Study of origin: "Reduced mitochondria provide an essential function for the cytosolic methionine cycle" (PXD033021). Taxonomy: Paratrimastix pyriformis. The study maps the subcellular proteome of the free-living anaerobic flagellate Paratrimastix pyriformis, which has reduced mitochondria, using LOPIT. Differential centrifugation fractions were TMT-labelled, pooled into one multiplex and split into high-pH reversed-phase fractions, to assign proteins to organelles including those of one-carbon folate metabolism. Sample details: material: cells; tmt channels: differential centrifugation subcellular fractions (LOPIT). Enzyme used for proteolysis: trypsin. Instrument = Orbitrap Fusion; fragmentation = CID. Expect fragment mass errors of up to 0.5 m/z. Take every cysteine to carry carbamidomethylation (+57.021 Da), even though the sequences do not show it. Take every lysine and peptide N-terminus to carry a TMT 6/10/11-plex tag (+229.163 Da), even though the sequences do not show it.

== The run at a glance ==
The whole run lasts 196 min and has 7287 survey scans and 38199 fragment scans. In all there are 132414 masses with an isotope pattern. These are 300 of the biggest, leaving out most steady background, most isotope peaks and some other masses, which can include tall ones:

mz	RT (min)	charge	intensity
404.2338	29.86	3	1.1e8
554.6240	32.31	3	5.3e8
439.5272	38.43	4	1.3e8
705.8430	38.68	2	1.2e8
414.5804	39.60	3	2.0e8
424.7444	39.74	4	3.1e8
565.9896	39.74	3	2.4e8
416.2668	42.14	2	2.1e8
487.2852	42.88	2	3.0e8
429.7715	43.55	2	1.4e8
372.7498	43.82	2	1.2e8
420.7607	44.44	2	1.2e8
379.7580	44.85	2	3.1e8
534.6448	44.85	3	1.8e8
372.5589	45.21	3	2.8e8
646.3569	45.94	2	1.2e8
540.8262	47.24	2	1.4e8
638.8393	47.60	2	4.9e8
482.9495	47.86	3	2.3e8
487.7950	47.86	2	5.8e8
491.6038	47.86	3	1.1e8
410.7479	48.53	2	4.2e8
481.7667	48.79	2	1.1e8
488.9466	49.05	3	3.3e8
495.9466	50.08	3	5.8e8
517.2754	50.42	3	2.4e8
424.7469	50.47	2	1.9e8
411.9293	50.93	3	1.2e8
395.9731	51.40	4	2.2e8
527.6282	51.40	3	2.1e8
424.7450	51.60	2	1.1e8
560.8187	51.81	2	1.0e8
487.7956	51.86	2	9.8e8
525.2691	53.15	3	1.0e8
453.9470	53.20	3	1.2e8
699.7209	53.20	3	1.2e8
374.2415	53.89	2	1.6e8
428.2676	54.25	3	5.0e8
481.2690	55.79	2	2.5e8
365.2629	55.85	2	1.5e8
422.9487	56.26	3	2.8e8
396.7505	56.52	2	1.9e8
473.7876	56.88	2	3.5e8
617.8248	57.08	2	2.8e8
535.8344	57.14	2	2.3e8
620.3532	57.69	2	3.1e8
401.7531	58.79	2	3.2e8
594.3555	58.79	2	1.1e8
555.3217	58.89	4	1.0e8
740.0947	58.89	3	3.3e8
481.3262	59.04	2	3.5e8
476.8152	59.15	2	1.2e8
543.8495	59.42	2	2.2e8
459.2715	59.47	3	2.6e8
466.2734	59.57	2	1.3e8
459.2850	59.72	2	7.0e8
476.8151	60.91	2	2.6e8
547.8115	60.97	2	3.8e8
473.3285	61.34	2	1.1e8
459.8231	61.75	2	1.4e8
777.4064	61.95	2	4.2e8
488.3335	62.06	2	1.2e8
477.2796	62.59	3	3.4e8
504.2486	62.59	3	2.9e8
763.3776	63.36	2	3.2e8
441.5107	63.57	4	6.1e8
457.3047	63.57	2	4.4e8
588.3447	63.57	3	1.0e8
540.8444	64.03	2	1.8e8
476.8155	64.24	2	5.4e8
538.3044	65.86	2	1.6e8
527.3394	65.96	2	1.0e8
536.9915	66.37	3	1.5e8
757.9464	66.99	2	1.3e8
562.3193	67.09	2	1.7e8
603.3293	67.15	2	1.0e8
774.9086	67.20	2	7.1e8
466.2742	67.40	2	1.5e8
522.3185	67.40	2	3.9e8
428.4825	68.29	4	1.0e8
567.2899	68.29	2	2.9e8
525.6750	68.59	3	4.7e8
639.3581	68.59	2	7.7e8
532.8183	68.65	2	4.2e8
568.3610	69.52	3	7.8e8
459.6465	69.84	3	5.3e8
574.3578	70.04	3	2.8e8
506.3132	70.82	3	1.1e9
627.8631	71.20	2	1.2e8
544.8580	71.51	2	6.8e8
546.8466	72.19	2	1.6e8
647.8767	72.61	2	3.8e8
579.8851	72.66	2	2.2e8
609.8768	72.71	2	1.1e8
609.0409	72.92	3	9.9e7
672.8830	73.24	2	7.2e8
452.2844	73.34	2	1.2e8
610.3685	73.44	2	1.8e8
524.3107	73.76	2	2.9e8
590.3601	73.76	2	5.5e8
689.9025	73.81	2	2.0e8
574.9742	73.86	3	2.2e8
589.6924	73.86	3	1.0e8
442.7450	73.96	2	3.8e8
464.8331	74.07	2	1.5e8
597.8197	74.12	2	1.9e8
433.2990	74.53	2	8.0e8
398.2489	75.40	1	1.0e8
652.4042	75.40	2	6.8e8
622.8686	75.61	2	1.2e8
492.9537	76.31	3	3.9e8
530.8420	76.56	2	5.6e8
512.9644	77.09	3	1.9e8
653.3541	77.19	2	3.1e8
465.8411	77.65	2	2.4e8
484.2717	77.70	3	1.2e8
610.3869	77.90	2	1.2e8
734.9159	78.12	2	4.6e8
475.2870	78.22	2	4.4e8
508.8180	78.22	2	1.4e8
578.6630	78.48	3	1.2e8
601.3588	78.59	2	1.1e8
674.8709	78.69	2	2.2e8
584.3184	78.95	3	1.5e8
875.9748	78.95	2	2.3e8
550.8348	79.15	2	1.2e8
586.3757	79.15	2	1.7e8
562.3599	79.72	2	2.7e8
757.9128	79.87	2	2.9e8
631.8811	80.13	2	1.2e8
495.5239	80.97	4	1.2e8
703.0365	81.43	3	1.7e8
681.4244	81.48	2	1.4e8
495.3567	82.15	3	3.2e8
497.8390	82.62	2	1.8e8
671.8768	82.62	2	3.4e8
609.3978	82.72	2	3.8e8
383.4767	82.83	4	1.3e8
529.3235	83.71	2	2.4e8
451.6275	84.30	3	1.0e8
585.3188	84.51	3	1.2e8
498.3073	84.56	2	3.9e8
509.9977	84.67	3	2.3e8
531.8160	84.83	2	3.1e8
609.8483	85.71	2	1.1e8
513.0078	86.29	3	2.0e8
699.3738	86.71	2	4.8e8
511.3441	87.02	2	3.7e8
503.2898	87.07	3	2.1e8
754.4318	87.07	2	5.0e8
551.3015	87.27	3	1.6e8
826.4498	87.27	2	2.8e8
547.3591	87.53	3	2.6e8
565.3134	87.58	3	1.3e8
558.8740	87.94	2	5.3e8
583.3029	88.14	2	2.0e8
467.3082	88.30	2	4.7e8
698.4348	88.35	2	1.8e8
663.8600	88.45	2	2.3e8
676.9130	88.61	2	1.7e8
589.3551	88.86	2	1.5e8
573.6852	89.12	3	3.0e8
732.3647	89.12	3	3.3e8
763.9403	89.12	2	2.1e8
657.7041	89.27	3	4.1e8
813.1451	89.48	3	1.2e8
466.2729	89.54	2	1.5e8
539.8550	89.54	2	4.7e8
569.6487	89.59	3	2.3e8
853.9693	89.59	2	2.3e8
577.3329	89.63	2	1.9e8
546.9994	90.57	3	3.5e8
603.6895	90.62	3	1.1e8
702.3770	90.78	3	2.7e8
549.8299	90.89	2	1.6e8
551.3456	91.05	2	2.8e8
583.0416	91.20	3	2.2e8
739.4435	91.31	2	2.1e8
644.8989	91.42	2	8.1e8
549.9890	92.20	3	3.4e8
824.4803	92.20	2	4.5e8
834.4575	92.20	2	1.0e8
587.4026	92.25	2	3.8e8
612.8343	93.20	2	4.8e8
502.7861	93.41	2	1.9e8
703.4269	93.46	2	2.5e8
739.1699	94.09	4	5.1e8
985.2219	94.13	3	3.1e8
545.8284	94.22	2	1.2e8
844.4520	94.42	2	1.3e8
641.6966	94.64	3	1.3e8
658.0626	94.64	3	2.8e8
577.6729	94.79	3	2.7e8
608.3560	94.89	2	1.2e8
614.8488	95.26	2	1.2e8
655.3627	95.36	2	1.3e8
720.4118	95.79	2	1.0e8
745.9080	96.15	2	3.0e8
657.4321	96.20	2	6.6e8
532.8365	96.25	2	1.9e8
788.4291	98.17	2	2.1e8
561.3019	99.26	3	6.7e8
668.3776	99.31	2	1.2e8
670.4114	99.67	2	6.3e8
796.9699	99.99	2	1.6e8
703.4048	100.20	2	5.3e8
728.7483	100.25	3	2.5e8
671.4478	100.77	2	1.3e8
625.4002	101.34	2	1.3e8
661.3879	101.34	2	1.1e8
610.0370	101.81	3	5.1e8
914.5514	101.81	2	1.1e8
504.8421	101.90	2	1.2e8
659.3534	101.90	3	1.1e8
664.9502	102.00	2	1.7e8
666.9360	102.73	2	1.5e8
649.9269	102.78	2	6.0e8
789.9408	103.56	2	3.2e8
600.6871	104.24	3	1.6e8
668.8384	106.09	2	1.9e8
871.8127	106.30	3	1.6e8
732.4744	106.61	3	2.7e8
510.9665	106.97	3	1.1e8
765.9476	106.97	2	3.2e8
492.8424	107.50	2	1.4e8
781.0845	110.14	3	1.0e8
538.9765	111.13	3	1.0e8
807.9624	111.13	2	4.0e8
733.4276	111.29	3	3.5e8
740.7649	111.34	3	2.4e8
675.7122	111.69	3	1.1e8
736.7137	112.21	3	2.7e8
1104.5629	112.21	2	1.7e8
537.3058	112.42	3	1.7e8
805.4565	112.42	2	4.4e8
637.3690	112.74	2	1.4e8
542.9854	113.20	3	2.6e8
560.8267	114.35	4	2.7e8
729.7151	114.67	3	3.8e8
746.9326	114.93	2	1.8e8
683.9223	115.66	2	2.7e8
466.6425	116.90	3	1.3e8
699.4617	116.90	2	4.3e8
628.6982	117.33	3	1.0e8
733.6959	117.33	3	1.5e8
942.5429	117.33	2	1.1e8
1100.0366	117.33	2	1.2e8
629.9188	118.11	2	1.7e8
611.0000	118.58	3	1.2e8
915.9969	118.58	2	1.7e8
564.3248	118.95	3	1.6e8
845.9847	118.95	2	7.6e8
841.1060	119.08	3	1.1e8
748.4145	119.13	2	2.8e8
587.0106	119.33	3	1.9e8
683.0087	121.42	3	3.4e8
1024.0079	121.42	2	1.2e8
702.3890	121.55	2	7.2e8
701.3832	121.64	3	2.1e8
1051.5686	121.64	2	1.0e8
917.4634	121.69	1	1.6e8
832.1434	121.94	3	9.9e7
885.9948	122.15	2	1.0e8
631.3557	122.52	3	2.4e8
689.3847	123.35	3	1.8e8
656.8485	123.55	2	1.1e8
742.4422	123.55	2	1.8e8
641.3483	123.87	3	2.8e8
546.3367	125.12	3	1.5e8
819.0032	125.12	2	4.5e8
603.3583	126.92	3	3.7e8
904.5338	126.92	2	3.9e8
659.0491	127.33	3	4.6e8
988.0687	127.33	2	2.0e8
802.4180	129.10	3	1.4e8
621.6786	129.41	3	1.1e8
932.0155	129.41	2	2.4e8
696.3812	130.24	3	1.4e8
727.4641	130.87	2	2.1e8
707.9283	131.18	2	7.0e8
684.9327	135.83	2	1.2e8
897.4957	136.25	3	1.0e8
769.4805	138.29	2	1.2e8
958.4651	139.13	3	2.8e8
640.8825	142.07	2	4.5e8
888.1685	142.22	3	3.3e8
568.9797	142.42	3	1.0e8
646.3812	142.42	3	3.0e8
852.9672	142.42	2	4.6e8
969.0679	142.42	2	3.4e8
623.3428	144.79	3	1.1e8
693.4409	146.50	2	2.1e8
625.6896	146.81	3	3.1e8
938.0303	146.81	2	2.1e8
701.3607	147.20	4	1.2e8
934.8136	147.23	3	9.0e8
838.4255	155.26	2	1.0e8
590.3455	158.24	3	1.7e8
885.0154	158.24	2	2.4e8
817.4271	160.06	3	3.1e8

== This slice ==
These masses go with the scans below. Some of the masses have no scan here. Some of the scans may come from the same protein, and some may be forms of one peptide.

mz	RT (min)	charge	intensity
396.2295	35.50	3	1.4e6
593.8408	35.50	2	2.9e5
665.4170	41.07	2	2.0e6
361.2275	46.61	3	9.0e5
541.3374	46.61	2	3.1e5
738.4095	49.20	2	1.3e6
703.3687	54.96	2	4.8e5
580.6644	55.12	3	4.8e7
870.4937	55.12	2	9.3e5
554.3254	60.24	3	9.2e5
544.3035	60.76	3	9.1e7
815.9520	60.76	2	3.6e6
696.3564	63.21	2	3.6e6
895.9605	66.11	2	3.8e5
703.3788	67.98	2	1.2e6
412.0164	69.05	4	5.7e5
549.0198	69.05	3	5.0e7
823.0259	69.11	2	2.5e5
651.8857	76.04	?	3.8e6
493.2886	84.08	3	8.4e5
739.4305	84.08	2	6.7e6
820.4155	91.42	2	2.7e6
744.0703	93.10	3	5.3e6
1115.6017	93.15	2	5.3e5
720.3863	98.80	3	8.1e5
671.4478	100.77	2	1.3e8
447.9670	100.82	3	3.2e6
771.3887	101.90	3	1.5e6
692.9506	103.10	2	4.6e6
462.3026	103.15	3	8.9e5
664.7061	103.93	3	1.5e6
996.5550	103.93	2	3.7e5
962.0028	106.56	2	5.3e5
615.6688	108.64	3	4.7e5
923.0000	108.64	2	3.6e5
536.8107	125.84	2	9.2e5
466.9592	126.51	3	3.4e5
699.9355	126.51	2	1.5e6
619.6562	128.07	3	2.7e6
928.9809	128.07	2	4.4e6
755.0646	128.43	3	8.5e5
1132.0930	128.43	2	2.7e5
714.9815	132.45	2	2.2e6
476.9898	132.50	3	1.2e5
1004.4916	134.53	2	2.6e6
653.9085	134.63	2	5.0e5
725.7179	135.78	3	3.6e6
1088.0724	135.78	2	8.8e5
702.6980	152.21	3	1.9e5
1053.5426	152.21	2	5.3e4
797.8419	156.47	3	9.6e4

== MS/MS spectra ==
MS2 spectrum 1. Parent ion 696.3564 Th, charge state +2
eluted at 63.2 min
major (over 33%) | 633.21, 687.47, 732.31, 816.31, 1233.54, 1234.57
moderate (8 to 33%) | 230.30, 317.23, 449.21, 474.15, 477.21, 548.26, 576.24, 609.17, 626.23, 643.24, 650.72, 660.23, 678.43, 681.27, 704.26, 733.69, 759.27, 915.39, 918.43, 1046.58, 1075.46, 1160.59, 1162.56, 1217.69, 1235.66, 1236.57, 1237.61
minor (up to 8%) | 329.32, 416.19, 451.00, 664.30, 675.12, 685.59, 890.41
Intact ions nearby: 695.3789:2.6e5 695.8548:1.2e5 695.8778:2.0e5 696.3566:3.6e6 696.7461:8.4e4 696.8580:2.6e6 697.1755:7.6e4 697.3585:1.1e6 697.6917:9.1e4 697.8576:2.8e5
Proposed peptides:
- SCVGVWQNGR (99%)
From: Luminal-binding protein 4 (PAPYR_3039, A0ABQ8UTB7)
Labelled peaks:
687.47 → precursor-H2O^2
732.31 → b5
816.31 → y7
633.21 → b4
660.23 → y5
918.43 → b6
576.24 → b3
1075.46 → y9
477.21 → b2
915.39 → y8
1046.58 → b7
548.26 → a3
1217.69 → b9
317.23 → b1
643.24 → y5-NH3
1160.59 → b8
449.21 → a2
474.15 → y4
759.27 → y6
890.41 → a6

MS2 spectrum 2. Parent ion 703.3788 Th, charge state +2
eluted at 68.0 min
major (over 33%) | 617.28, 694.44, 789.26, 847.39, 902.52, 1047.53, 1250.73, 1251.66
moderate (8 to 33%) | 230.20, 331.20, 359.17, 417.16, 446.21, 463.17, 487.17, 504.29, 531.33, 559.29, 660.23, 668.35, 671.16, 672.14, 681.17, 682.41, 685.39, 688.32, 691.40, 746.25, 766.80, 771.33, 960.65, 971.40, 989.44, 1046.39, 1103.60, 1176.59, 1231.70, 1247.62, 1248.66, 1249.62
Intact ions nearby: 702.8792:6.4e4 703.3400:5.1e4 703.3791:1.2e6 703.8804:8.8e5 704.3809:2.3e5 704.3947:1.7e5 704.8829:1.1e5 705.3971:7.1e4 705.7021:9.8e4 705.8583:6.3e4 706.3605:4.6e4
Proposed peptides:
- ESLTELSGGQR (99%)
From: Structural maintenance of chromosomes protein (PAPYR_5151, A0ABQ8UIM5)
Labelled peaks:
694.44 → precursor-H2O^2
617.28 → y6
789.26 → b5
1047.53 → y10
902.52 → b6
847.39 → y8
359.17 → b1
989.44 → b7
960.65 → y9
660.23 → b4
446.21 → b2
559.29 → b3
746.25 → y7
1231.70 → b10
331.20 → a1
1103.60 → b9
504.29 → y5
417.16 → y4
1046.39 → b8
971.40 → b7-H2O
531.33 → a3
771.33 → b5-H2O
487.17 → y5-NH3

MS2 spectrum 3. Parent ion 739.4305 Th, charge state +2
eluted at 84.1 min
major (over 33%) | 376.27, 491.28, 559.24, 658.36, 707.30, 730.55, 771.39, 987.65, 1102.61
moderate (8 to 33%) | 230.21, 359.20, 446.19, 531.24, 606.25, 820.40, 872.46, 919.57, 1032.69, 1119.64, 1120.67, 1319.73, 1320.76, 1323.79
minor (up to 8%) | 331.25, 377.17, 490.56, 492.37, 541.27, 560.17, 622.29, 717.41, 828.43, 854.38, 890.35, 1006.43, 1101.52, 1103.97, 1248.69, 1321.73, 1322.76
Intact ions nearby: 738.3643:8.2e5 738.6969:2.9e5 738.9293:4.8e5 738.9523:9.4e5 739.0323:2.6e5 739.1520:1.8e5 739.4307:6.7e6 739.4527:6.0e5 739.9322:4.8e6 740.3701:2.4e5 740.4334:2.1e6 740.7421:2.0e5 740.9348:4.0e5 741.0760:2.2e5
Proposed peptides:
- ESIVITN(deam)DK (99%)
From: Luminal-binding protein 4 (PAPYR_3039, A0ABQ8UTB7)
Labelled peaks:
987.65 → b7
491.28 → y2
376.27 → y1
658.36 → b4
730.55 → precursor-H2O^2
1102.61 → b8
707.30 → y4
771.39 → b5
559.24 → b3
919.57 → y6
606.25 → y3
820.40 → y5
1119.64 → y8
359.20 → b1
446.19 → b2
872.46 → b6
1032.69 → y7
531.24 → a3
1120.67 → y8 isotope
541.27 → b3-H2O
331.25 → a1
492.37 → y2 isotope
560.17 → b3 isotope
377.17 → y1 isotope
854.38 → b6-H2O
1101.52 → y8-H2O

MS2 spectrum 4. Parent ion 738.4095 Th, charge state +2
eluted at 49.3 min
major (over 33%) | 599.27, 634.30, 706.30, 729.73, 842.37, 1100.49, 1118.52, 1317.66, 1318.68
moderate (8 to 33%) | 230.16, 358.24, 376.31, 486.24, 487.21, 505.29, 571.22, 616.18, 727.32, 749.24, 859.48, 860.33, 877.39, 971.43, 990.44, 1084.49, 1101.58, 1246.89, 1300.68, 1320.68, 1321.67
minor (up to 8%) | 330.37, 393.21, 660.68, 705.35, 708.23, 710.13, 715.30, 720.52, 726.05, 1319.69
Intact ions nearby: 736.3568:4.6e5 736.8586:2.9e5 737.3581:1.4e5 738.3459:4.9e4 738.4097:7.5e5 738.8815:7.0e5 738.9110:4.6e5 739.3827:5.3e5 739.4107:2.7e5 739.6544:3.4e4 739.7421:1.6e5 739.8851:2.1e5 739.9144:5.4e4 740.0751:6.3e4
Proposed peptides:
- QQIQDEEK (99%)
From: Luminal-binding protein 4 (PAPYR_3039, A0ABQ8UTB7)
Labelled peaks:
729.73 → precursor-H2O^2
842.37 → b5
634.30 → y3
1118.52 → y7
599.27 → b3
1100.49 → b7
486.24 → b2
358.24 → b1 or y1-H2O
877.39 → y5
376.31 → y1
505.29 → y2
727.32 → b4
990.44 → y6
971.43 → b6
1101.58 → b7 isotope
749.24 → y4
571.22 → a3
330.37 → a1

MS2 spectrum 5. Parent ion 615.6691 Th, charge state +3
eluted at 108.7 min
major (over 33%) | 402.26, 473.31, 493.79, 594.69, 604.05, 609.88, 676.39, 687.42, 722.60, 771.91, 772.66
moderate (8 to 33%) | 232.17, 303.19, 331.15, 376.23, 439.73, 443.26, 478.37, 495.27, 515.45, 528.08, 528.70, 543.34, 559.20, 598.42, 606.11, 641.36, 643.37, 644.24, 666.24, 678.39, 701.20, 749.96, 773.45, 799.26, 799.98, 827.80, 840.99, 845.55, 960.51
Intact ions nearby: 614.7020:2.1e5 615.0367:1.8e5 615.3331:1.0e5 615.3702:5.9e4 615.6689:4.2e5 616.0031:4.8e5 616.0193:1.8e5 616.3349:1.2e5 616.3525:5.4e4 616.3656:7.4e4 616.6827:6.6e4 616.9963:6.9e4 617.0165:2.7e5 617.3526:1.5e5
Proposed peptides:
- N(deam)DIAGALTSEQLVQR (95%)
From: Tubulin binding cofactor C (PAPYR_293, A0ABQ8UVC7)
Labelled peaks:
722.60 → b12^2
771.91 → b13^2
493.79 → b8^2
402.26 → y3
609.88 → precursor-H2O^3
303.19 → y2
515.45 → y4
960.51 → y8
443.26 → b7^2 or b2-NH3
643.37 → y5
666.24 → b11^2
701.20 → b5

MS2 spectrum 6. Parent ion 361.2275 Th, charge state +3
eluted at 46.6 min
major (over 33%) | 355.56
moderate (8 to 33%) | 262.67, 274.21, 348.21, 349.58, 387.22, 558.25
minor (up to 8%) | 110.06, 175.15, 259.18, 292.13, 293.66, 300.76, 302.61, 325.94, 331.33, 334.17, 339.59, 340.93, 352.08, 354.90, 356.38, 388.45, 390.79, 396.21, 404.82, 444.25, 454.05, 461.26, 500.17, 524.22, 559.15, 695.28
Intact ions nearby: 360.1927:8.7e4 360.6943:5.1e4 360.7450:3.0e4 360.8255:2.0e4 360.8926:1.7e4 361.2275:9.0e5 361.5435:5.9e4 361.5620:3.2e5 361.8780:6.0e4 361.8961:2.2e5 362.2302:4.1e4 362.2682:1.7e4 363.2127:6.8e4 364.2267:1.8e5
Proposed peptides:
- TLNHLVR (99%)
From: Luminal-binding protein 4 (PAPYR_3039, A0ABQ8UTB7)
Labelled peaks:
355.56 → precursor-H2O^3
387.22 → y3
348.21 → b4^2
274.21 → y2
558.25 → b3
262.67 → y4^2
404.82 → b5^2
110.06 → imm. H
444.25 → b2
524.22 → y4
175.15 → y1
559.15 → b3 isotope

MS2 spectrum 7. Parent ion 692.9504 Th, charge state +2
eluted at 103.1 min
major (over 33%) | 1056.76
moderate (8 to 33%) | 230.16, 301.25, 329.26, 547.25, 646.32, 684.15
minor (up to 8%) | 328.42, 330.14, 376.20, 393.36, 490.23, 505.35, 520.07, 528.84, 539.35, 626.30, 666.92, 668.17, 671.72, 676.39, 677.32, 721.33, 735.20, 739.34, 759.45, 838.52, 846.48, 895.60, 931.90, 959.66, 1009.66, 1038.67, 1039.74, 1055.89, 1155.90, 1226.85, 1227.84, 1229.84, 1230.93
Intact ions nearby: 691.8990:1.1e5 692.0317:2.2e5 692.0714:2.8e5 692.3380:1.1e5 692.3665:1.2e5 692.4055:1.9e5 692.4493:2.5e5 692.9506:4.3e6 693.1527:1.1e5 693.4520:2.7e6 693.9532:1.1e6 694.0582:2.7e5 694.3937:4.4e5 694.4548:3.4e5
Proposed peptides:
- VPLSIVGNK (99%)
From: Tubulin binding cofactor C (PAPYR_293, A0ABQ8UVC7)
Labelled peaks:
1056.76 → y8
329.26 → b1
547.25 → y3
301.25 → a1
646.32 → y4
684.15 → precursor-H2O^2
528.84 → y8^2
838.52 → b6
739.34 → b5
846.48 → y6
759.45 → y5
626.30 → b4
376.20 → y1
539.35 → b3
490.23 → y2
1039.74 → y8-NH3
1009.66 → b8
895.60 → b7

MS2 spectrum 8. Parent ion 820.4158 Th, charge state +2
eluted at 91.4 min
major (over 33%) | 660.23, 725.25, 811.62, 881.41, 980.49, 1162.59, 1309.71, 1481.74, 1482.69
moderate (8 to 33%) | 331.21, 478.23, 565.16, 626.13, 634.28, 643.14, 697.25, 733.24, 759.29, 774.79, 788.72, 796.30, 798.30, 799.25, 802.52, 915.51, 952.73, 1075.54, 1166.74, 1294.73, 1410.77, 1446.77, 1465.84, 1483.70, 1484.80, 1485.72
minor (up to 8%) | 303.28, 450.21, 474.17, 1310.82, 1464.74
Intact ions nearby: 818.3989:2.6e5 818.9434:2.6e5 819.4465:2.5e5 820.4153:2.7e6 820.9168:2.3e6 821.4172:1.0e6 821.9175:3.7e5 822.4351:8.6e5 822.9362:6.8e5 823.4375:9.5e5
Against scan 1, the neutral mass is about 248.12 Da heavier. The peaks in common include scan 1's y4, y5, y6, y8 and y9. Shifted by that mass: scan 1's b1 to 565.16 (b3 here), b2 to 725.25 (b4 here), b4 to 881.41 (b6 here), b5 to 980.49 (b7 here), b6 to 1166.74 (b8 here).
Proposed peptides:
- TFSCVGVWQNGR (99%)
From: Luminal-binding protein 4 (PAPYR_3039, A0ABQ8UTB7)
Labelled peaks:
811.62 → precursor-H2O^2
980.49 → b7
1309.71 → y11
725.25 → b4
1162.59 → y10
881.41 → b6
660.23 → y5
1166.74 → b8
1075.54 → y9
915.51 → y8
565.16 → b3
331.21 → b1
1294.73 → b9
796.30 → a5
478.23 → b2
1465.84 → b11
643.14 → y5-NH3
759.29 → y6
697.25 → a4
474.17 → y4
303.28 → a1
1310.82 → y11 isotope
450.21 → a2

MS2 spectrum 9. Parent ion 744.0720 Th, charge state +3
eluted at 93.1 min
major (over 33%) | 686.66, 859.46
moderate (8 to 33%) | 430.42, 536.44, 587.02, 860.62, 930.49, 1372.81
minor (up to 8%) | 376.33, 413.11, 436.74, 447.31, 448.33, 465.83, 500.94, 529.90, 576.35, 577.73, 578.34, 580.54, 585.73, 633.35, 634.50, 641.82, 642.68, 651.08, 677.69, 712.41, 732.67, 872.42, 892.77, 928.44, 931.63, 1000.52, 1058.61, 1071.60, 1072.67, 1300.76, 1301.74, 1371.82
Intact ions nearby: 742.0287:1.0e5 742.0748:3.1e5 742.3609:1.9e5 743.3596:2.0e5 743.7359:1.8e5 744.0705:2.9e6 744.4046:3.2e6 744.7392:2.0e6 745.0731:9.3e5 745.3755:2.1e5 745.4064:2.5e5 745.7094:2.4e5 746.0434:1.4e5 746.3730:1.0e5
Proposed peptides:
- TLLDEAQATQAPEGEAK (99%)
From: 2-phosphoglycerate kinase (PAPYR_7519, A0ABQ8UCX0)
Labelled peaks:
686.66 → b11^2
859.46 → y6
430.42 → y6^2
860.62 → y6 isotope
587.02 → b9^2
930.49 → y7
536.44 → b8^2
1372.81 → b11 isotope
465.83 → y7^2
1371.82 → b11
447.31 → y2
931.63 → y7 isotope
633.35 → y4
577.73 → b9-H2O^2
651.08 → b10^2
376.33 → y1
641.82 → b10-H2O^2
1300.76 → b10
1301.74 → b10 isotope
1000.52 → b7
1071.60 → b8
576.35 → y3
1072.67 → b8 isotope
448.33 → y2 isotope
634.50 → y4 isotope
872.42 → b6
1058.61 → y8

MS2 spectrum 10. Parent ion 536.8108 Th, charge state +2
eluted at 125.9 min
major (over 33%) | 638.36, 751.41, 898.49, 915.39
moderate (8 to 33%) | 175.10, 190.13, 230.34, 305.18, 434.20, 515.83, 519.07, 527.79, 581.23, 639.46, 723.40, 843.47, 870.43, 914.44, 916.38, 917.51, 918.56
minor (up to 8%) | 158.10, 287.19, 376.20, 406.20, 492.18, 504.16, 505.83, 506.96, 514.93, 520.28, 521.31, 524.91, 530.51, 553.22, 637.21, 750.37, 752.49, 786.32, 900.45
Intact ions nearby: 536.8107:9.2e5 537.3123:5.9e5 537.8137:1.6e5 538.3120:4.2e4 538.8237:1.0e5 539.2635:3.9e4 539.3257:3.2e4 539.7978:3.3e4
Proposed peptides:
- GFFGLFR (99%)
From: Viral life cyclerelated protein (PAPYR_4930, A0ABQ8UIS8)
Labelled peaks:
751.41 → b5
898.49 → b6
638.36 → b4
527.79 → precursor-H2O^2
175.10 → y1
723.40 → a5
305.18 → y2-NH3
434.20 → b2
581.23 → b3
287.19 → b1
158.10 → y1-NH3
786.32 → y6
492.18 → y4
553.22 → a3
406.20 → a2
752.49 → b5 isotope

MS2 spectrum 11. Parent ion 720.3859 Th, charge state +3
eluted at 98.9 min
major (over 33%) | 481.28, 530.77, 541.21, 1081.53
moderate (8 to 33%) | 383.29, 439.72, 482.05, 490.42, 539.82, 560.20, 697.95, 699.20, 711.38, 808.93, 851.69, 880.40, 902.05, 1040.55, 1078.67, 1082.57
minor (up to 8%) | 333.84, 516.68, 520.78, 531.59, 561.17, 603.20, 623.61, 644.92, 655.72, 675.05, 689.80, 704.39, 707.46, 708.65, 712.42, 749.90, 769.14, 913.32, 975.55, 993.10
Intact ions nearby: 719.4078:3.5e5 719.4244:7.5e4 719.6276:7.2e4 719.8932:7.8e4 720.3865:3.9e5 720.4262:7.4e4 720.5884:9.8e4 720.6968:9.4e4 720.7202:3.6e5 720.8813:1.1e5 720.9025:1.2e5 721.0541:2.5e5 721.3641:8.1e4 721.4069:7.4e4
Proposed peptides:
- VEHAVITVPAYFNDAQR (99%)
From: Luminal-binding protein 4 (PAPYR_3039, A0ABQ8UTB7)
Labelled peaks:
530.77 → b8-H2O^2
1081.53 → y9
541.21 → y9^2
1082.57 → y9 isotope
490.42 → b7^2
539.82 → b8^2
383.29 → b5^2
439.72 → b6^2
1078.67 → b8
851.69 → y15^2
697.95 → y12^2
993.10 → b16^2
333.84 → b4^2
603.20 → y5
913.32 → y7

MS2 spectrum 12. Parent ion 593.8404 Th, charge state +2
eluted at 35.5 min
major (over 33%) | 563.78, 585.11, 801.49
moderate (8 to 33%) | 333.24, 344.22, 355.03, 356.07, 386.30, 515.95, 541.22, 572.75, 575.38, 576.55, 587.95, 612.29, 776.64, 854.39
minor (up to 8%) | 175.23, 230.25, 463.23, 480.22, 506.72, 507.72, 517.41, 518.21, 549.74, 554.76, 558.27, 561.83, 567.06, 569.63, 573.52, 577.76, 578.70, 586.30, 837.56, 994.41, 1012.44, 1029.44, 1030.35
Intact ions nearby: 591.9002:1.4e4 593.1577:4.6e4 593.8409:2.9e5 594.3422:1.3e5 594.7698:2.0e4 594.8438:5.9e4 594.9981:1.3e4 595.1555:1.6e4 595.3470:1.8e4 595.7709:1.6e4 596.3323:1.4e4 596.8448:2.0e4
Proposed peptides:
- RPELEASR (98%)
From: Structural maintenance of chromosomes protein (PAPYR_5151, A0ABQ8UIM5)
Labelled peaks:
585.11 → precursor-H2O^2
801.49 → y7
854.39 → b5
575.38 → y5
386.30 → b1
333.24 → y3
576.55 → y5 isotope
612.29 → b3
1012.44 → b7
558.27 → y5-NH3
175.23 → y1
837.56 → b5-NH3

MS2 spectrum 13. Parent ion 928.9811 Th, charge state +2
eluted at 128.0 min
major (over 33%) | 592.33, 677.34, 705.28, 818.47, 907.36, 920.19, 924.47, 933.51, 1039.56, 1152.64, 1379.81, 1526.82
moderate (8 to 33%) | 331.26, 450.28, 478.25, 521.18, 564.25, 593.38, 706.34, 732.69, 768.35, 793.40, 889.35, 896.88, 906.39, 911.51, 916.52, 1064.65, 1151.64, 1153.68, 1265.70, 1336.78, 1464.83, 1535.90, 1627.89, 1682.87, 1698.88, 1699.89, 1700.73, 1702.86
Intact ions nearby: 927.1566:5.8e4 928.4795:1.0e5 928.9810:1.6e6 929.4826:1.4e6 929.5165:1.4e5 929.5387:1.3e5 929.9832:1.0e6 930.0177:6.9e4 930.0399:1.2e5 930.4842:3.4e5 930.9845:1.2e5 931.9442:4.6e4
Proposed peptides:
- TFNILDMSGQQAFR (99%)
From: Tubulin binding cofactor C (PAPYR_293, A0ABQ8UVC7)
Labelled peaks:
920.19 → precursor-H2O^2
592.33 → b3
1152.64 → y10
705.28 → b4
1039.56 → y9
818.47 → b5
933.51 → b6
1526.82 → y13
1379.81 → y12
924.47 → y8
1265.70 → y11
1064.65 → b7
793.40 → y7
706.34 → y6
906.39 → y8-H2O
331.26 → b1
478.25 → b2
1151.64 → b8
1682.87 → b13
1336.78 → b10
593.38 → b3 isotope
1153.68 → y10 isotope
1464.83 → b11
916.52 → b6-NH3
564.25 → a3
1535.90 → b12
521.18 → y4
450.28 → a2

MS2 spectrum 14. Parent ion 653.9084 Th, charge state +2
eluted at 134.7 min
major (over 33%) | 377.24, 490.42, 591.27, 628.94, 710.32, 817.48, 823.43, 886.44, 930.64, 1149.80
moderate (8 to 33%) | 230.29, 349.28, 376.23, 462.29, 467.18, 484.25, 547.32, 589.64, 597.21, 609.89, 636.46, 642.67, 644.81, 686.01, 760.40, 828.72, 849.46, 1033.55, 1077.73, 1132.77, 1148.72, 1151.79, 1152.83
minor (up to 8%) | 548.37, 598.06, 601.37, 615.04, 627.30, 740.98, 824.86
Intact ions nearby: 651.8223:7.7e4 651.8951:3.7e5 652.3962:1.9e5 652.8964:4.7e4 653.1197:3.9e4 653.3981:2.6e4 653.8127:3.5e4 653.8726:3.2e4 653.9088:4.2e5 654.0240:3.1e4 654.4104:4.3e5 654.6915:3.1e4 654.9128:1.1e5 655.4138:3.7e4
Proposed peptides:
- FLGYLPIVR (99%)
From: 2-phosphoglycerate kinase (PAPYR_7519, A0ABQ8UCX0)
Labelled peaks:
823.43 → b5
930.64 → y8
817.48 → y7
377.24 → b1
490.42 → b2
710.32 → b4
1132.77 → b8
1033.55 → b7
484.25 → y4
644.81 → precursor-H2O^2
547.32 → b3
467.18 → y4-NH3
349.28 → a1
760.40 → y6
462.29 → a2
548.37 → b3 isotope

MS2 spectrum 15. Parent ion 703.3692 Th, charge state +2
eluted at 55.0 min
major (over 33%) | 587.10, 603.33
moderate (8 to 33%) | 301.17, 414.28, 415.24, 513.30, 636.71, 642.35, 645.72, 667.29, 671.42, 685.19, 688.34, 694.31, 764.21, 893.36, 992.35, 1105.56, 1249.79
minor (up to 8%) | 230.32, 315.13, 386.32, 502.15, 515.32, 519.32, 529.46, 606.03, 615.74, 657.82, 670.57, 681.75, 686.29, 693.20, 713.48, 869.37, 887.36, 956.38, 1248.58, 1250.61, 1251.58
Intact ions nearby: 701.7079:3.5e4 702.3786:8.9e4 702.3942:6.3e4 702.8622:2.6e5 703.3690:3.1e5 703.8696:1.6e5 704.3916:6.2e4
Proposed peptides:
- AIVEASSSPCR (99%)
From: Uncharacterized protein (PAPYR_647, A0ABQ8UZ50)
Labelled peaks:
694.31 → precursor-H2O^2
764.21 → y7
992.35 → y9
642.35 → b4
414.28 → b2
1105.56 → y10
893.36 → y8
513.30 → b3
301.17 → b1
956.38 → b8-H2O
713.48 → b5
386.32 → a2
502.15 → y4-NH3
693.20 → y6
887.36 → b7
869.37 → b7-H2O
519.32 → y4

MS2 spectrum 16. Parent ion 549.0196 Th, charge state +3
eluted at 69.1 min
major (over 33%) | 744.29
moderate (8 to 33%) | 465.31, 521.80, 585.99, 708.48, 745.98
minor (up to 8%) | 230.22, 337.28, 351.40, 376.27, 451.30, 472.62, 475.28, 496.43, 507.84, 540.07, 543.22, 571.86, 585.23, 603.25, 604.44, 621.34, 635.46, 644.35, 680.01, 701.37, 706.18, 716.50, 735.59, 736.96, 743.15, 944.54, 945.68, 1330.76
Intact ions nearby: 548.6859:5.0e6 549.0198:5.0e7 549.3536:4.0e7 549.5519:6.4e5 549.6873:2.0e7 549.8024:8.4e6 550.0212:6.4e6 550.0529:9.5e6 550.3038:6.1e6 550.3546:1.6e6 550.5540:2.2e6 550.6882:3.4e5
Proposed peptides:
- GGKPMIQVK (99%)
From: Luminal-binding protein 4 (PAPYR_3039, A0ABQ8UTB7)
Labelled peaks:
585.99 → b7^2
521.80 → b6^2
465.31 → b5^2
543.22 → precursor-H2O^3
603.25 → y3
376.27 → y1
635.46 → b8^2
475.28 → y2
944.54 → y6
351.40 → b3^2
716.50 → y4
604.44 → y3 isotope
945.68 → y6 isotope

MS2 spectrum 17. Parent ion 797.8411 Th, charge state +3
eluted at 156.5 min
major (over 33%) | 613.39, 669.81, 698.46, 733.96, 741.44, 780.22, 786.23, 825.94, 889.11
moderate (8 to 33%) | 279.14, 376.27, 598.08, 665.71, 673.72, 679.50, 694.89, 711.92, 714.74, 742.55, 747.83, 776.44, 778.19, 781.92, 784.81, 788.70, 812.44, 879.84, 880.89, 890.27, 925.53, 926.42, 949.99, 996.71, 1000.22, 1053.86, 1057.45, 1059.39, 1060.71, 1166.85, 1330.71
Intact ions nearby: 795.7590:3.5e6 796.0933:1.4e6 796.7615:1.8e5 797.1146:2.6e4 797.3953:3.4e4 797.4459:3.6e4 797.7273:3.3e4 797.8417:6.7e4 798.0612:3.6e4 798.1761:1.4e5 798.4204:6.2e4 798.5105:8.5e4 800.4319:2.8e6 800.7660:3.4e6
Proposed peptides:
- LKLPLSDLGALAPLSGVLR (90%)
From: Uncharacterized protein (PAPYR_647, A0ABQ8UZ50)
Labelled peaks:
733.96 → b10^2
741.44 → y7
613.39 → b7^2
698.46 → b9^2
669.81 → b8^2
825.94 → b12^2
812.44 → y8
1053.86 → y11
925.53 → y9
742.55 → y7 isotope
996.71 → y10
1166.85 → y12
926.42 → y9 isotope

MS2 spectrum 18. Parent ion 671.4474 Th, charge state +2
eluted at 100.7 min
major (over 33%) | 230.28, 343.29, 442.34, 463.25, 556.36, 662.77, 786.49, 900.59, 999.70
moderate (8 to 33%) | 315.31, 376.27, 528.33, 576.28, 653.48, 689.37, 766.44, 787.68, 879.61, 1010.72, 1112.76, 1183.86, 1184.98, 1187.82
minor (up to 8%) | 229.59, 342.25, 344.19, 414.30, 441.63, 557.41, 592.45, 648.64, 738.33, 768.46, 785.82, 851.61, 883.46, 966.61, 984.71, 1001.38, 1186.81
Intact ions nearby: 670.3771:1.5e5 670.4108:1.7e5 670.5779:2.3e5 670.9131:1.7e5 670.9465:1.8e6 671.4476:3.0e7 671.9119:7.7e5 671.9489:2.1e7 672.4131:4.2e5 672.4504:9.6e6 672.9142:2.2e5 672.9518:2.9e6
Proposed peptides:
- IVNPIISK (99%)
From: Luminal-binding protein 4 (PAPYR_3039, A0ABQ8UTB7)
Labelled peaks:
786.49 → y5
556.36 → b3
999.70 → y7
900.59 → y6
343.29 → b1
442.34 → b2
463.25 → y2
662.77 → precursor-H2O^2
576.28 → y3
315.31 → a1
879.61 → b6
766.44 → b5
376.27 → y1
787.68 → y5 isotope
689.37 → y4
528.33 → a3
653.48 → b4
966.61 → b7
414.30 → a2
557.41 → b3 isotope
883.46 → y6-NH3
851.61 → a6
768.46 → y5-H2O

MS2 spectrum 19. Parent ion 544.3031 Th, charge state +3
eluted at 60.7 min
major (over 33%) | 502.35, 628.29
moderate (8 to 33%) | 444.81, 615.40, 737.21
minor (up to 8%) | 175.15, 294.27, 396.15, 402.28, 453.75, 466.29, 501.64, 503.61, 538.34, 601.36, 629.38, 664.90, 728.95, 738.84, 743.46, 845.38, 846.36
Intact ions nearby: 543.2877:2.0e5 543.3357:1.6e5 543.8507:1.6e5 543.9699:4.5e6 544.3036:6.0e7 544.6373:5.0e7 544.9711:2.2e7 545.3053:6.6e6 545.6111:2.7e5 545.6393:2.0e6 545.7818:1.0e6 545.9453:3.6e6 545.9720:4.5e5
Proposed peptides:
- KWDDPEVQR (99%)
From: Luminal-binding protein 4 (PAPYR_3039, A0ABQ8UTB7)
Labelled peaks:
502.35 → b4^2
628.29 → y5
444.81 → b3^2
615.40 → b6^2
728.95 → b8^2
629.38 → y5 isotope
743.46 → y6
402.28 → y3
664.90 → b7^2
175.15 → y1

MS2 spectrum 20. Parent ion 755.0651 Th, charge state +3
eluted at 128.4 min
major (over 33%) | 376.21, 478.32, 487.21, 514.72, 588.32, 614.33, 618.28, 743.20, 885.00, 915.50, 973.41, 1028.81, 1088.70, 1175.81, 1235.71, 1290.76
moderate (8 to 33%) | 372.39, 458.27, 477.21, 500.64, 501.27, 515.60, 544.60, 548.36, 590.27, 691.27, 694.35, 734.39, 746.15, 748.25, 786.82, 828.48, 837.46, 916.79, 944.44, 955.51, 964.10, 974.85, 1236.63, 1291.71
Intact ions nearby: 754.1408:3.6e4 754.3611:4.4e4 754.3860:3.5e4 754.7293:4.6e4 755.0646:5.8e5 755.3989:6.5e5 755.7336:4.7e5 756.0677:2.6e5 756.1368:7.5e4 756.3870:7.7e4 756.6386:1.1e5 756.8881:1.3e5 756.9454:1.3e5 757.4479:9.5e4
Proposed peptides:
- AVTIEGDIFDPQGTLTGGSR (99%)
From: Structural maintenance of chromosomes protein (PAPYR_5151, A0ABQ8UIM5)
Labelled peaks:
487.21 → y10^2
915.50 → b7
973.41 → y10 or b17^2
1290.76 → b10
1088.70 → y11
1028.81 → b8
885.00 → b15-H2O^2
743.20 → b5
376.21 → y4
618.28 → y12^2
1235.71 → y12
1175.81 → b9
614.33 → b4
477.21 → y5
590.27 → y6
748.25 → y8
544.60 → y11^2
944.44 → b16^2
837.46 → b14^2
955.51 → y10-H2O
458.27 → b7^2
694.35 → b11^2
372.39 → a2 or b5^2
786.82 → b13^2
1291.71 → b10 isotope
964.10 → b17-H2O^2
501.27 → b3
828.48 → b14-H2O^2
691.27 → y7
1236.63 → y12 isotope

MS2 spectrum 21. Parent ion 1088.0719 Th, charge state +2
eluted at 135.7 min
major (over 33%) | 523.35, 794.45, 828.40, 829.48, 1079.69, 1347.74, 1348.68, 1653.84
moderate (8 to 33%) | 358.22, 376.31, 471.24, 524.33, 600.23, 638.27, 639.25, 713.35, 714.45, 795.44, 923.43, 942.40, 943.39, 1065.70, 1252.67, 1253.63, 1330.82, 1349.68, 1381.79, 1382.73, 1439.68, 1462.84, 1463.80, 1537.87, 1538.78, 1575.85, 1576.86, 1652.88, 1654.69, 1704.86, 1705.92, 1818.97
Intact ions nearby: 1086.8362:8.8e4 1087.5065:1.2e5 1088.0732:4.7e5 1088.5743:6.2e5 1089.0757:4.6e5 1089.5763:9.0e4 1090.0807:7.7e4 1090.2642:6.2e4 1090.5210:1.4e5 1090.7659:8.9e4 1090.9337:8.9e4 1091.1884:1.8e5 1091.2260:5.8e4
Proposed peptides:
- QIELDNFYEGVDFK (99%)
From: Luminal-binding protein 4 (PAPYR_3039, A0ABQ8UTB7)
Labelled peaks:
523.35 → y2
828.40 → b5
1347.74 → y9
829.48 → b5 isotope
794.45 → y5
600.23 → b3
1652.88 → b12
524.33 → y2 isotope
638.27 → y3
942.40 → b6
1381.79 → b9
358.22 → b1
923.43 → y6
713.35 → b4
471.24 → b2
1462.84 → y10
1575.85 → y11
376.31 → y1
1252.67 → b8
1253.63 → b8 isotope
943.39 → b6 isotope
1537.87 → b11
639.25 → y3 isotope
1704.86 → y12
795.44 → y5 isotope

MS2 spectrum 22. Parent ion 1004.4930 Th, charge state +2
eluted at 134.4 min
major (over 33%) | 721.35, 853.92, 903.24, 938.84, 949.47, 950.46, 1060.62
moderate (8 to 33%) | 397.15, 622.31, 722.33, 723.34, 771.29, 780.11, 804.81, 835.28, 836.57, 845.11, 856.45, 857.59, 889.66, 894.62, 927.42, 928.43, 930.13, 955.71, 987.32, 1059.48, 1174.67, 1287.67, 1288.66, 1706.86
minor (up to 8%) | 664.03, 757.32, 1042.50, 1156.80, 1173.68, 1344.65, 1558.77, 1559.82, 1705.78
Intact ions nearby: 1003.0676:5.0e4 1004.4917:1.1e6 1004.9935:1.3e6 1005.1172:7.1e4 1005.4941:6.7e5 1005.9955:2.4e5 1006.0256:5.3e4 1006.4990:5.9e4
Proposed peptides: no confident match

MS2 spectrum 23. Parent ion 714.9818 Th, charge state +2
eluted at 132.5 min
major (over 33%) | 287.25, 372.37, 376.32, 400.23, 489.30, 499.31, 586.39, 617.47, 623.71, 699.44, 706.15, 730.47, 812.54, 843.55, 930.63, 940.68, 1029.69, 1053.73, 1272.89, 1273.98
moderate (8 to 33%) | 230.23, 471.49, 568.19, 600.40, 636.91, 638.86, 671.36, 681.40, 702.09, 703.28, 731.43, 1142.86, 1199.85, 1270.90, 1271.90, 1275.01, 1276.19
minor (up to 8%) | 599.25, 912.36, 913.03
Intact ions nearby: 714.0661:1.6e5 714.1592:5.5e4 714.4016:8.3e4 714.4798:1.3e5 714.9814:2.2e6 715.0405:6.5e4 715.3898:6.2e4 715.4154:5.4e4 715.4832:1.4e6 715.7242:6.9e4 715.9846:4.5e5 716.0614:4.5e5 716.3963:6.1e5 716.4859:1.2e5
Proposed peptides:
- GIVSLLQLK (99%)
From: sn-1-specific diacylglycerol lipase (PAPYR_246, A0ABQ8V050)
Labelled peaks:
930.63 → y6
1029.69 → y7
706.15 → precursor-H2O^2
699.44 → b5
940.68 → b7
376.32 → y1
499.31 → b3
586.39 → b4
617.47 → y3
400.23 → b2
730.47 → y4
489.30 → y2
812.54 → b6
1053.73 → b8
287.25 → b1
843.55 → y5
372.37 → a2
681.40 → b5-H2O
1142.86 → y8
600.40 → y3-NH3
471.49 → a3 or y2-H2O
731.43 → y4 isotope
599.25 → y3-H2O

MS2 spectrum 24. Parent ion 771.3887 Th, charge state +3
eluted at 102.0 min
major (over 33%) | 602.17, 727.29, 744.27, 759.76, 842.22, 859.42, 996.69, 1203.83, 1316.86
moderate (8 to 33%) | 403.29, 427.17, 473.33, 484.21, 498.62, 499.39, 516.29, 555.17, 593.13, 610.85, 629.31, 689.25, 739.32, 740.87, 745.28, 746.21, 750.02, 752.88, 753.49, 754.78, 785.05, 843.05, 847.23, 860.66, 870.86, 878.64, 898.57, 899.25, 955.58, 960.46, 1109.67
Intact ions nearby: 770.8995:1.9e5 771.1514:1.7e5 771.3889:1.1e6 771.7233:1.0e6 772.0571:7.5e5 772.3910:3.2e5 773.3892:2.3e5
Proposed peptides:
- CGELGLTNEIHDDLLNNR (99%)
From: Viral life cyclerelated protein (PAPYR_4930, A0ABQ8UIS8)
Labelled peaks:
859.42 → y7 or b6
996.69 → y8
602.17 → b9^2
842.22 → b13^2
1316.86 → b10
727.29 → y12^2 or b11^2
744.27 → y6
629.31 → y5
498.62 → y8^2
746.21 → b5
555.17 → y9^2
1109.67 → y9
960.46 → b7
689.25 → b4
955.58 → b15^2
899.25 → b14^2
516.29 → y4
610.85 → y10-H2O^2
785.05 → b12^2
403.29 → y3

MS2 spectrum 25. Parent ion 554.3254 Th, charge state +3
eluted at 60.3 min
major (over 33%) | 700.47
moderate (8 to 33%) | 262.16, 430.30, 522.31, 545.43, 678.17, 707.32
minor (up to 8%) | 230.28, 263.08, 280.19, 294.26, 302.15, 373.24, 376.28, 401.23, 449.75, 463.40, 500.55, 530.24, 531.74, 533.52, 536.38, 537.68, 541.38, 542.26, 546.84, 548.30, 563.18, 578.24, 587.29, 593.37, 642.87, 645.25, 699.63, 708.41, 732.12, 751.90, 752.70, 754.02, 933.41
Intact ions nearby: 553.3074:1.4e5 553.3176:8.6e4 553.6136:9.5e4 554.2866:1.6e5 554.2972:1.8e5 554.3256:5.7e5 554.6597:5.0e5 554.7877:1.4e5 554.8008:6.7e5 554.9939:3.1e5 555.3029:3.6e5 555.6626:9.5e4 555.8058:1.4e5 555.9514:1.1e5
Proposed peptides:
- KPTLTGEVDSR (70%)
- anything else (30%)
From: Cadherin-like beta sandwich domain-containing protein (PAPYR_7962, A0ABQ8UBT5), if the peptide is right
Labelled peaks:
700.47 → b9^2
262.16 → y2
593.37 → b7^2
500.55 → b5^2
537.68 → y10^2
642.87 → b8^2

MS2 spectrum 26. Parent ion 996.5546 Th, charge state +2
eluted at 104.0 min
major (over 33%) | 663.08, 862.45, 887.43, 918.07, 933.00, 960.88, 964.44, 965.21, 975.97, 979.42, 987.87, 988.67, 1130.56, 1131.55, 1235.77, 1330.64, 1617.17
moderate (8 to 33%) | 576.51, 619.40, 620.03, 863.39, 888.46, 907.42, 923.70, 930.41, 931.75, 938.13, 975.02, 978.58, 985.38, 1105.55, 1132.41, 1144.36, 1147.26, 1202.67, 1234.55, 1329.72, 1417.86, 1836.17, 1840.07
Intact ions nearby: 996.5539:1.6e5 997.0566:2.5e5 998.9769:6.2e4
Proposed peptides:
- TLNSLEQDAQSSLK (90%)
From: Viral life cyclerelated protein (PAPYR_4930, A0ABQ8UIS8)
Labelled peaks:
862.45 → y6
1130.56 → b8
987.87 → precursor-H2O^2
1131.55 → b8 isotope
887.43 → b6
1330.64 → y10-NH3
863.39 → y6 isotope
1105.55 → y8
1234.55 → y9
576.51 → y3
1329.72 → b10

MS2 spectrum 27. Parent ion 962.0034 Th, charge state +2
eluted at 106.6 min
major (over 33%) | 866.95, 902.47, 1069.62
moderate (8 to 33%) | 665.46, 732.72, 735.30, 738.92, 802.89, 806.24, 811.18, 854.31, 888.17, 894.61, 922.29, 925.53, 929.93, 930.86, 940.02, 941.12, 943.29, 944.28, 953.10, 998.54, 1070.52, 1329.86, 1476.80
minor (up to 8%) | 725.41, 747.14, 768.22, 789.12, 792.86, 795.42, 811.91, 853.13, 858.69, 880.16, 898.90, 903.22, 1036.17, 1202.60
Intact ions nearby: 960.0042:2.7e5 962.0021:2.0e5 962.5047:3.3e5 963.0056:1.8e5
Proposed peptides:
- ERPVTWAPYFQQAT (99%)
From: Viral life cyclerelated protein (PAPYR_4930, A0ABQ8UIS8)
Labelled peaks:
866.95 → b12^2
902.47 → b13^2
1069.62 → b7
953.10 → precursor-H2O^2
802.89 → b11^2
665.46 → b9^2
998.54 → b6
854.31 → y7
1329.86 → b9
925.53 → y8
738.92 → b10^2
1476.80 → b10
1070.52 → b7 isotope
795.42 → b5-NH3

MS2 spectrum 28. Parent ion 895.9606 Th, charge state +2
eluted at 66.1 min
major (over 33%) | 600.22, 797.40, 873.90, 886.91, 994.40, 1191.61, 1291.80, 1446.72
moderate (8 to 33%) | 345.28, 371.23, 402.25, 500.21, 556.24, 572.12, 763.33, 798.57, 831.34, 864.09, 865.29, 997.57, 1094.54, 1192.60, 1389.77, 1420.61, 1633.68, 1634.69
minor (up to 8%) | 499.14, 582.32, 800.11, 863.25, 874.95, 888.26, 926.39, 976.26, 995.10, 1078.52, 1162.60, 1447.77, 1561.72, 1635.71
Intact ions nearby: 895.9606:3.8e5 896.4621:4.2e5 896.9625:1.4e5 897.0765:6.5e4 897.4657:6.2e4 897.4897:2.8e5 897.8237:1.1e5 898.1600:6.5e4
Proposed peptides:
- DGPTPPAEPAEEPVR (99%)
From: Viral life cyclerelated protein (PAPYR_4930, A0ABQ8UIS8)
Labelled peaks:
1191.61 → y11
797.40 → y7
994.40 → b8
600.22 → b4
1446.72 → y14
886.91 → precursor-H2O^2
1291.80 → b11
500.21 → y4
345.28 → b1
1420.61 → b12
371.23 → y3
865.29 → b7
1389.77 → y13
572.12 → a4
798.57 → y7 isotope
1094.54 → y10
997.57 → y9
402.25 → b2
1192.60 → y11 isotope
926.39 → y8
1447.77 → y14 isotope
582.32 → b4-H2O
976.26 → b8-H2O
1162.60 → b10

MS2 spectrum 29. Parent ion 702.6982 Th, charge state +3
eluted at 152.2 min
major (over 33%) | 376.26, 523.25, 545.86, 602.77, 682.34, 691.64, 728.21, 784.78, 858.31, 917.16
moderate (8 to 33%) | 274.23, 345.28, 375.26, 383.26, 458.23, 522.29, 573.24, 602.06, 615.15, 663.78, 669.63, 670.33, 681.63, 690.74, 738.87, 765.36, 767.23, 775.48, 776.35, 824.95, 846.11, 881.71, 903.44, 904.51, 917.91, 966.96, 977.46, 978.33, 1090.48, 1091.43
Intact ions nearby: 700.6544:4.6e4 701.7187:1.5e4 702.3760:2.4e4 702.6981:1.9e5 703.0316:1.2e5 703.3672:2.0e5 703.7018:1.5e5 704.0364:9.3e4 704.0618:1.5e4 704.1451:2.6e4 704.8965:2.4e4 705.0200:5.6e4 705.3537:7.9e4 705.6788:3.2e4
Proposed peptides:
- M(ox)LDDAGELIQAMDLAVR (90%)
From: Vesicle transport v-snare protein (PAPYR_6499, A0ABQ8UFC2)
Labelled peaks:
917.16 → b15^2
545.86 → b8^2
602.77 → b9^2
977.46 → b7
881.71 → b14^2
966.96 → b16^2
903.44 → y8
458.23 → y4
775.48 → y7
274.23 → y2
1090.48 → b8
573.24 → y5
824.95 → b13^2
345.28 → y3
767.23 → b12^2
776.35 → y7 isotope
1091.43 → b8 isotope
978.33 → b7 isotope

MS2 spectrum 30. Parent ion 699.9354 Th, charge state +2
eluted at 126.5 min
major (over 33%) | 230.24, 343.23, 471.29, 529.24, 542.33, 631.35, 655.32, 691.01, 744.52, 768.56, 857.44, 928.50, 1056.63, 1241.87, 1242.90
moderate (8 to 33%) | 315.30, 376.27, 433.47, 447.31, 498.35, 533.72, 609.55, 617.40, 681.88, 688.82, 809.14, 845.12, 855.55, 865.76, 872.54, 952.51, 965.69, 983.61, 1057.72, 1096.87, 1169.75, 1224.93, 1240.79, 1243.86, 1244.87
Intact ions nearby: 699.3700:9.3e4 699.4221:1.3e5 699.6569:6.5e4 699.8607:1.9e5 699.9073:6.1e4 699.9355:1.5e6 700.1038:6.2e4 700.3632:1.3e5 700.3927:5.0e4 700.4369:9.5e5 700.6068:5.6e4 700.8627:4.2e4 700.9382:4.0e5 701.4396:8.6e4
Proposed peptides:
- LQAILSQLQR (99%)
From: Viral life cyclerelated protein (PAPYR_4930, A0ABQ8UIS8)
Labelled peaks:
691.01 → precursor-H2O^2
1056.63 → y9
655.32 → b4
529.24 → y9^2
768.56 → b5
928.50 → y8
542.33 → b3
744.52 → y6
471.29 → b2
343.23 → b1
631.35 → y5
857.44 → y7
983.61 → b7
1057.72 → y9 isotope
855.55 → b6
315.30 → a1

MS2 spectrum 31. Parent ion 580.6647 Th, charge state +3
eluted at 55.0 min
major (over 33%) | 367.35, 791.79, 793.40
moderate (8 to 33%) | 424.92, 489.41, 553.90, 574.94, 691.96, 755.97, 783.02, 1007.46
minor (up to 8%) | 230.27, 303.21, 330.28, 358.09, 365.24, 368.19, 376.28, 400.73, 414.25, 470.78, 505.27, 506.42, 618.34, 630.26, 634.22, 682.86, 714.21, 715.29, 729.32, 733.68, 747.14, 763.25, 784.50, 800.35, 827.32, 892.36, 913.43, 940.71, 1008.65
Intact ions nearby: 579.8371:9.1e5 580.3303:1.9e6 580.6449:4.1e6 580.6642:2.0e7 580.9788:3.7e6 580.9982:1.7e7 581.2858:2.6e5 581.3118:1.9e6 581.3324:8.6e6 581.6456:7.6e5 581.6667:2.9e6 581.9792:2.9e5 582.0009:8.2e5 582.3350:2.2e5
Proposed peptides:
- QFEEEDKK (99%)
From: Luminal-binding protein 4 (PAPYR_3039, A0ABQ8UTB7)
Labelled peaks:
367.35 → y2^2
691.96 → y7^2
1007.46 → b6
574.94 → precursor-H2O^3
553.90 → y5^2
489.41 → y4^2
424.92 → y3^2
358.09 → b1
618.34 → y6^2
634.22 → b3
763.25 → b4
1008.65 → b6 isotope
892.36 → b5
376.28 → y1
505.27 → b2
330.28 → a1

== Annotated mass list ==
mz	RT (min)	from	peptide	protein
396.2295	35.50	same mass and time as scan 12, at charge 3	RPELEASR	Structural maintenance of chromosomes protein (A0ABQ8UIM5)
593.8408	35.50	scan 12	RPELEASR	Structural maintenance of chromosomes protein (A0ABQ8UIM5)
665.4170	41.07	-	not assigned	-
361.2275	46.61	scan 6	TLNHLVR	Luminal-binding protein 4 (A0ABQ8UTB7)
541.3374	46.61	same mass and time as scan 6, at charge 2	TLNHLVR	Luminal-binding protein 4 (A0ABQ8UTB7)
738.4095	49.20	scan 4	QQIQDEEK	Luminal-binding protein 4 (A0ABQ8UTB7)
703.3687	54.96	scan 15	AIVEASSSPCR	Uncharacterized protein (A0ABQ8UZ50)
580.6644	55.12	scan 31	QFEEEDKK	Luminal-binding protein 4 (A0ABQ8UTB7)
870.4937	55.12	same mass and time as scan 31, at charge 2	QFEEEDKK	Luminal-binding protein 4 (A0ABQ8UTB7)
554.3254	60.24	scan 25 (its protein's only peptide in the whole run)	KPTLTGEVDSR (uncertain)	Cadherin-like beta sandwich domain-containing protein (A0ABQ8UBT5), if the peptide is right (rests on one peptide)
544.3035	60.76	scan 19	KWDDPEVQR	Luminal-binding protein 4 (A0ABQ8UTB7)
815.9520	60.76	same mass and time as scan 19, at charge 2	KWDDPEVQR	Luminal-binding protein 4 (A0ABQ8UTB7)
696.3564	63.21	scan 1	SCVGVWQNGR	Luminal-binding protein 4 (A0ABQ8UTB7)
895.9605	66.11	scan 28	DGPTPPAEPAEEPVR	Viral life cyclerelated protein (A0ABQ8UIS8)
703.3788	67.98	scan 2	ESLTELSGGQR	Structural maintenance of chromosomes protein (A0ABQ8UIM5)
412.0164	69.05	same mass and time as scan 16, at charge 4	GGKPMIQVK	Luminal-binding protein 4 (A0ABQ8UTB7)
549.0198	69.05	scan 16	GGKPMIQVK	Luminal-binding protein 4 (A0ABQ8UTB7)
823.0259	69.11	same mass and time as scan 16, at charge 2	GGKPMIQVK	Luminal-binding protein 4 (A0ABQ8UTB7)
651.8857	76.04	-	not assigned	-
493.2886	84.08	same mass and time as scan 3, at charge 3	ESIVITN(deam)DK	Luminal-binding protein 4 (A0ABQ8UTB7)
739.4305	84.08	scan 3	ESIVITN(deam)DK	Luminal-binding protein 4 (A0ABQ8UTB7)
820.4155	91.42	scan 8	TFSCVGVWQNGR	Luminal-binding protein 4 (A0ABQ8UTB7)
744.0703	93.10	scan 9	TLLDEAQATQAPEGEAK	2-phosphoglycerate kinase (A0ABQ8UCX0)
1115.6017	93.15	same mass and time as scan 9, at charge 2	TLLDEAQATQAPEGEAK	2-phosphoglycerate kinase (A0ABQ8UCX0)
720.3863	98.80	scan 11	VEHAVITVPAYFNDAQR	Luminal-binding protein 4 (A0ABQ8UTB7)
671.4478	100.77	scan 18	IVNPIISK	Luminal-binding protein 4 (A0ABQ8UTB7)
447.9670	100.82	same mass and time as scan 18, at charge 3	IVNPIISK	Luminal-binding protein 4 (A0ABQ8UTB7)
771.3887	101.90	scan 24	CGELGLTNEIHDDLLNNR	Viral life cyclerelated protein (A0ABQ8UIS8)
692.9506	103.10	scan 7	VPLSIVGNK	Tubulin binding cofactor C (A0ABQ8UVC7)
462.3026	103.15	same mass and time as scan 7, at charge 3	VPLSIVGNK	Tubulin binding cofactor C (A0ABQ8UVC7)
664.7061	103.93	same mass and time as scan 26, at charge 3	TLNSLEQDAQSSLK	Viral life cyclerelated protein (A0ABQ8UIS8)
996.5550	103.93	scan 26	TLNSLEQDAQSSLK	Viral life cyclerelated protein (A0ABQ8UIS8)
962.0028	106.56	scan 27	ERPVTWAPYFQQAT	Viral life cyclerelated protein (A0ABQ8UIS8)
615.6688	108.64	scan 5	N(deam)DIAGALTSEQLVQR	Tubulin binding cofactor C (A0ABQ8UVC7)
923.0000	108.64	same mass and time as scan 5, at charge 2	N(deam)DIAGALTSEQLVQR	Tubulin binding cofactor C (A0ABQ8UVC7)
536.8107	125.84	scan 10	GFFGLFR	Viral life cyclerelated protein (A0ABQ8UIS8)
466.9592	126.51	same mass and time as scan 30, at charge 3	LQAILSQLQR	Viral life cyclerelated protein (A0ABQ8UIS8)
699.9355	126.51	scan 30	LQAILSQLQR	Viral life cyclerelated protein (A0ABQ8UIS8)
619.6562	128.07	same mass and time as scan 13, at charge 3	TFNILDMSGQQAFR	Tubulin binding cofactor C (A0ABQ8UVC7)
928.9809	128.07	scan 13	TFNILDMSGQQAFR	Tubulin binding cofactor C (A0ABQ8UVC7)
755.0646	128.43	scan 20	AVTIEGDIFDPQGTLTGGSR	Structural maintenance of chromosomes protein (A0ABQ8UIM5)
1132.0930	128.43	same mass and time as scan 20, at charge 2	AVTIEGDIFDPQGTLTGGSR	Structural maintenance of chromosomes protein (A0ABQ8UIM5)
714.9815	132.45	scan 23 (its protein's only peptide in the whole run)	GIVSLLQLK	sn-1-specific diacylglycerol lipase (A0ABQ8V050) (rests on one peptide)
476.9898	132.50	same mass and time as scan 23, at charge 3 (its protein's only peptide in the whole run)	GIVSLLQLK	sn-1-specific diacylglycerol lipase (A0ABQ8V050) (rests on one peptide)
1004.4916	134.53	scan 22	not assigned	-
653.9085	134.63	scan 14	FLGYLPIVR	2-phosphoglycerate kinase (A0ABQ8UCX0)
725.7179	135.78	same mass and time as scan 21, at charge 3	QIELDNFYEGVDFK	Luminal-binding protein 4 (A0ABQ8UTB7)
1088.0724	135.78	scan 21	QIELDNFYEGVDFK	Luminal-binding protein 4 (A0ABQ8UTB7)
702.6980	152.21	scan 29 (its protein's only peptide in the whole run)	M(ox)LDDAGELIQAMDLAVR	Vesicle transport v-snare protein (A0ABQ8UFC2) (rests on one peptide)
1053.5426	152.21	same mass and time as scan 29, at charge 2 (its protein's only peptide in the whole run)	M(ox)LDDAGELIQAMDLAVR	Vesicle transport v-snare protein (A0ABQ8UFC2) (rests on one peptide)
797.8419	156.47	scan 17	LKLPLSDLGALAPLSGVLR	Uncharacterized protein (A0ABQ8UZ50)

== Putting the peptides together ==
- Scans 1, 3, 4, 6, 8, 11, 16, 18, 19, 21 and 31: 11 peptides of Luminal-binding protein 4 (PAPYR_3039, A0ABQ8UTB7). These scans cover residues 144-155, 208-216, 229-237, 270-286, 368-374, 412-425, 628-636, 653-660, 680-687 and 732-739 of its 764 residues.
- Scans 2, 12 and 20: 3 peptides of Structural maintenance of chromosomes protein (PAPYR_5151, A0ABQ8UIM5). These scans cover residues 482-489, 771-790 and 1270-1280 of its 1541 residues.
- Scans 5, 7 and 13: 3 peptides of Tubulin binding cofactor C (PAPYR_293, A0ABQ8UVC7). These scans cover residues 368-381 and 426-449 of its 1315 residues.
- Scans 9 and 14: 2 peptides of 2-phosphoglycerate kinase (PAPYR_7519, A0ABQ8UCX0). These scans cover residues 176-184 and 324-340 of its 1113 residues.
- Scans 10, 24, 26, 27, 28 and 30: 6 peptides of Viral life cyclerelated protein (PAPYR_4930, A0ABQ8UIS8). These scans cover residues 150-163, 460-477, 874-883, 891-904, 1014-1020 and 1042-1056 of its 1254 residues.
- Scans 15 and 17: 2 peptides of Uncharacterized protein (PAPYR_647, A0ABQ8UZ50). These scans cover residues 25-35 and 192-210 of its 694 residues.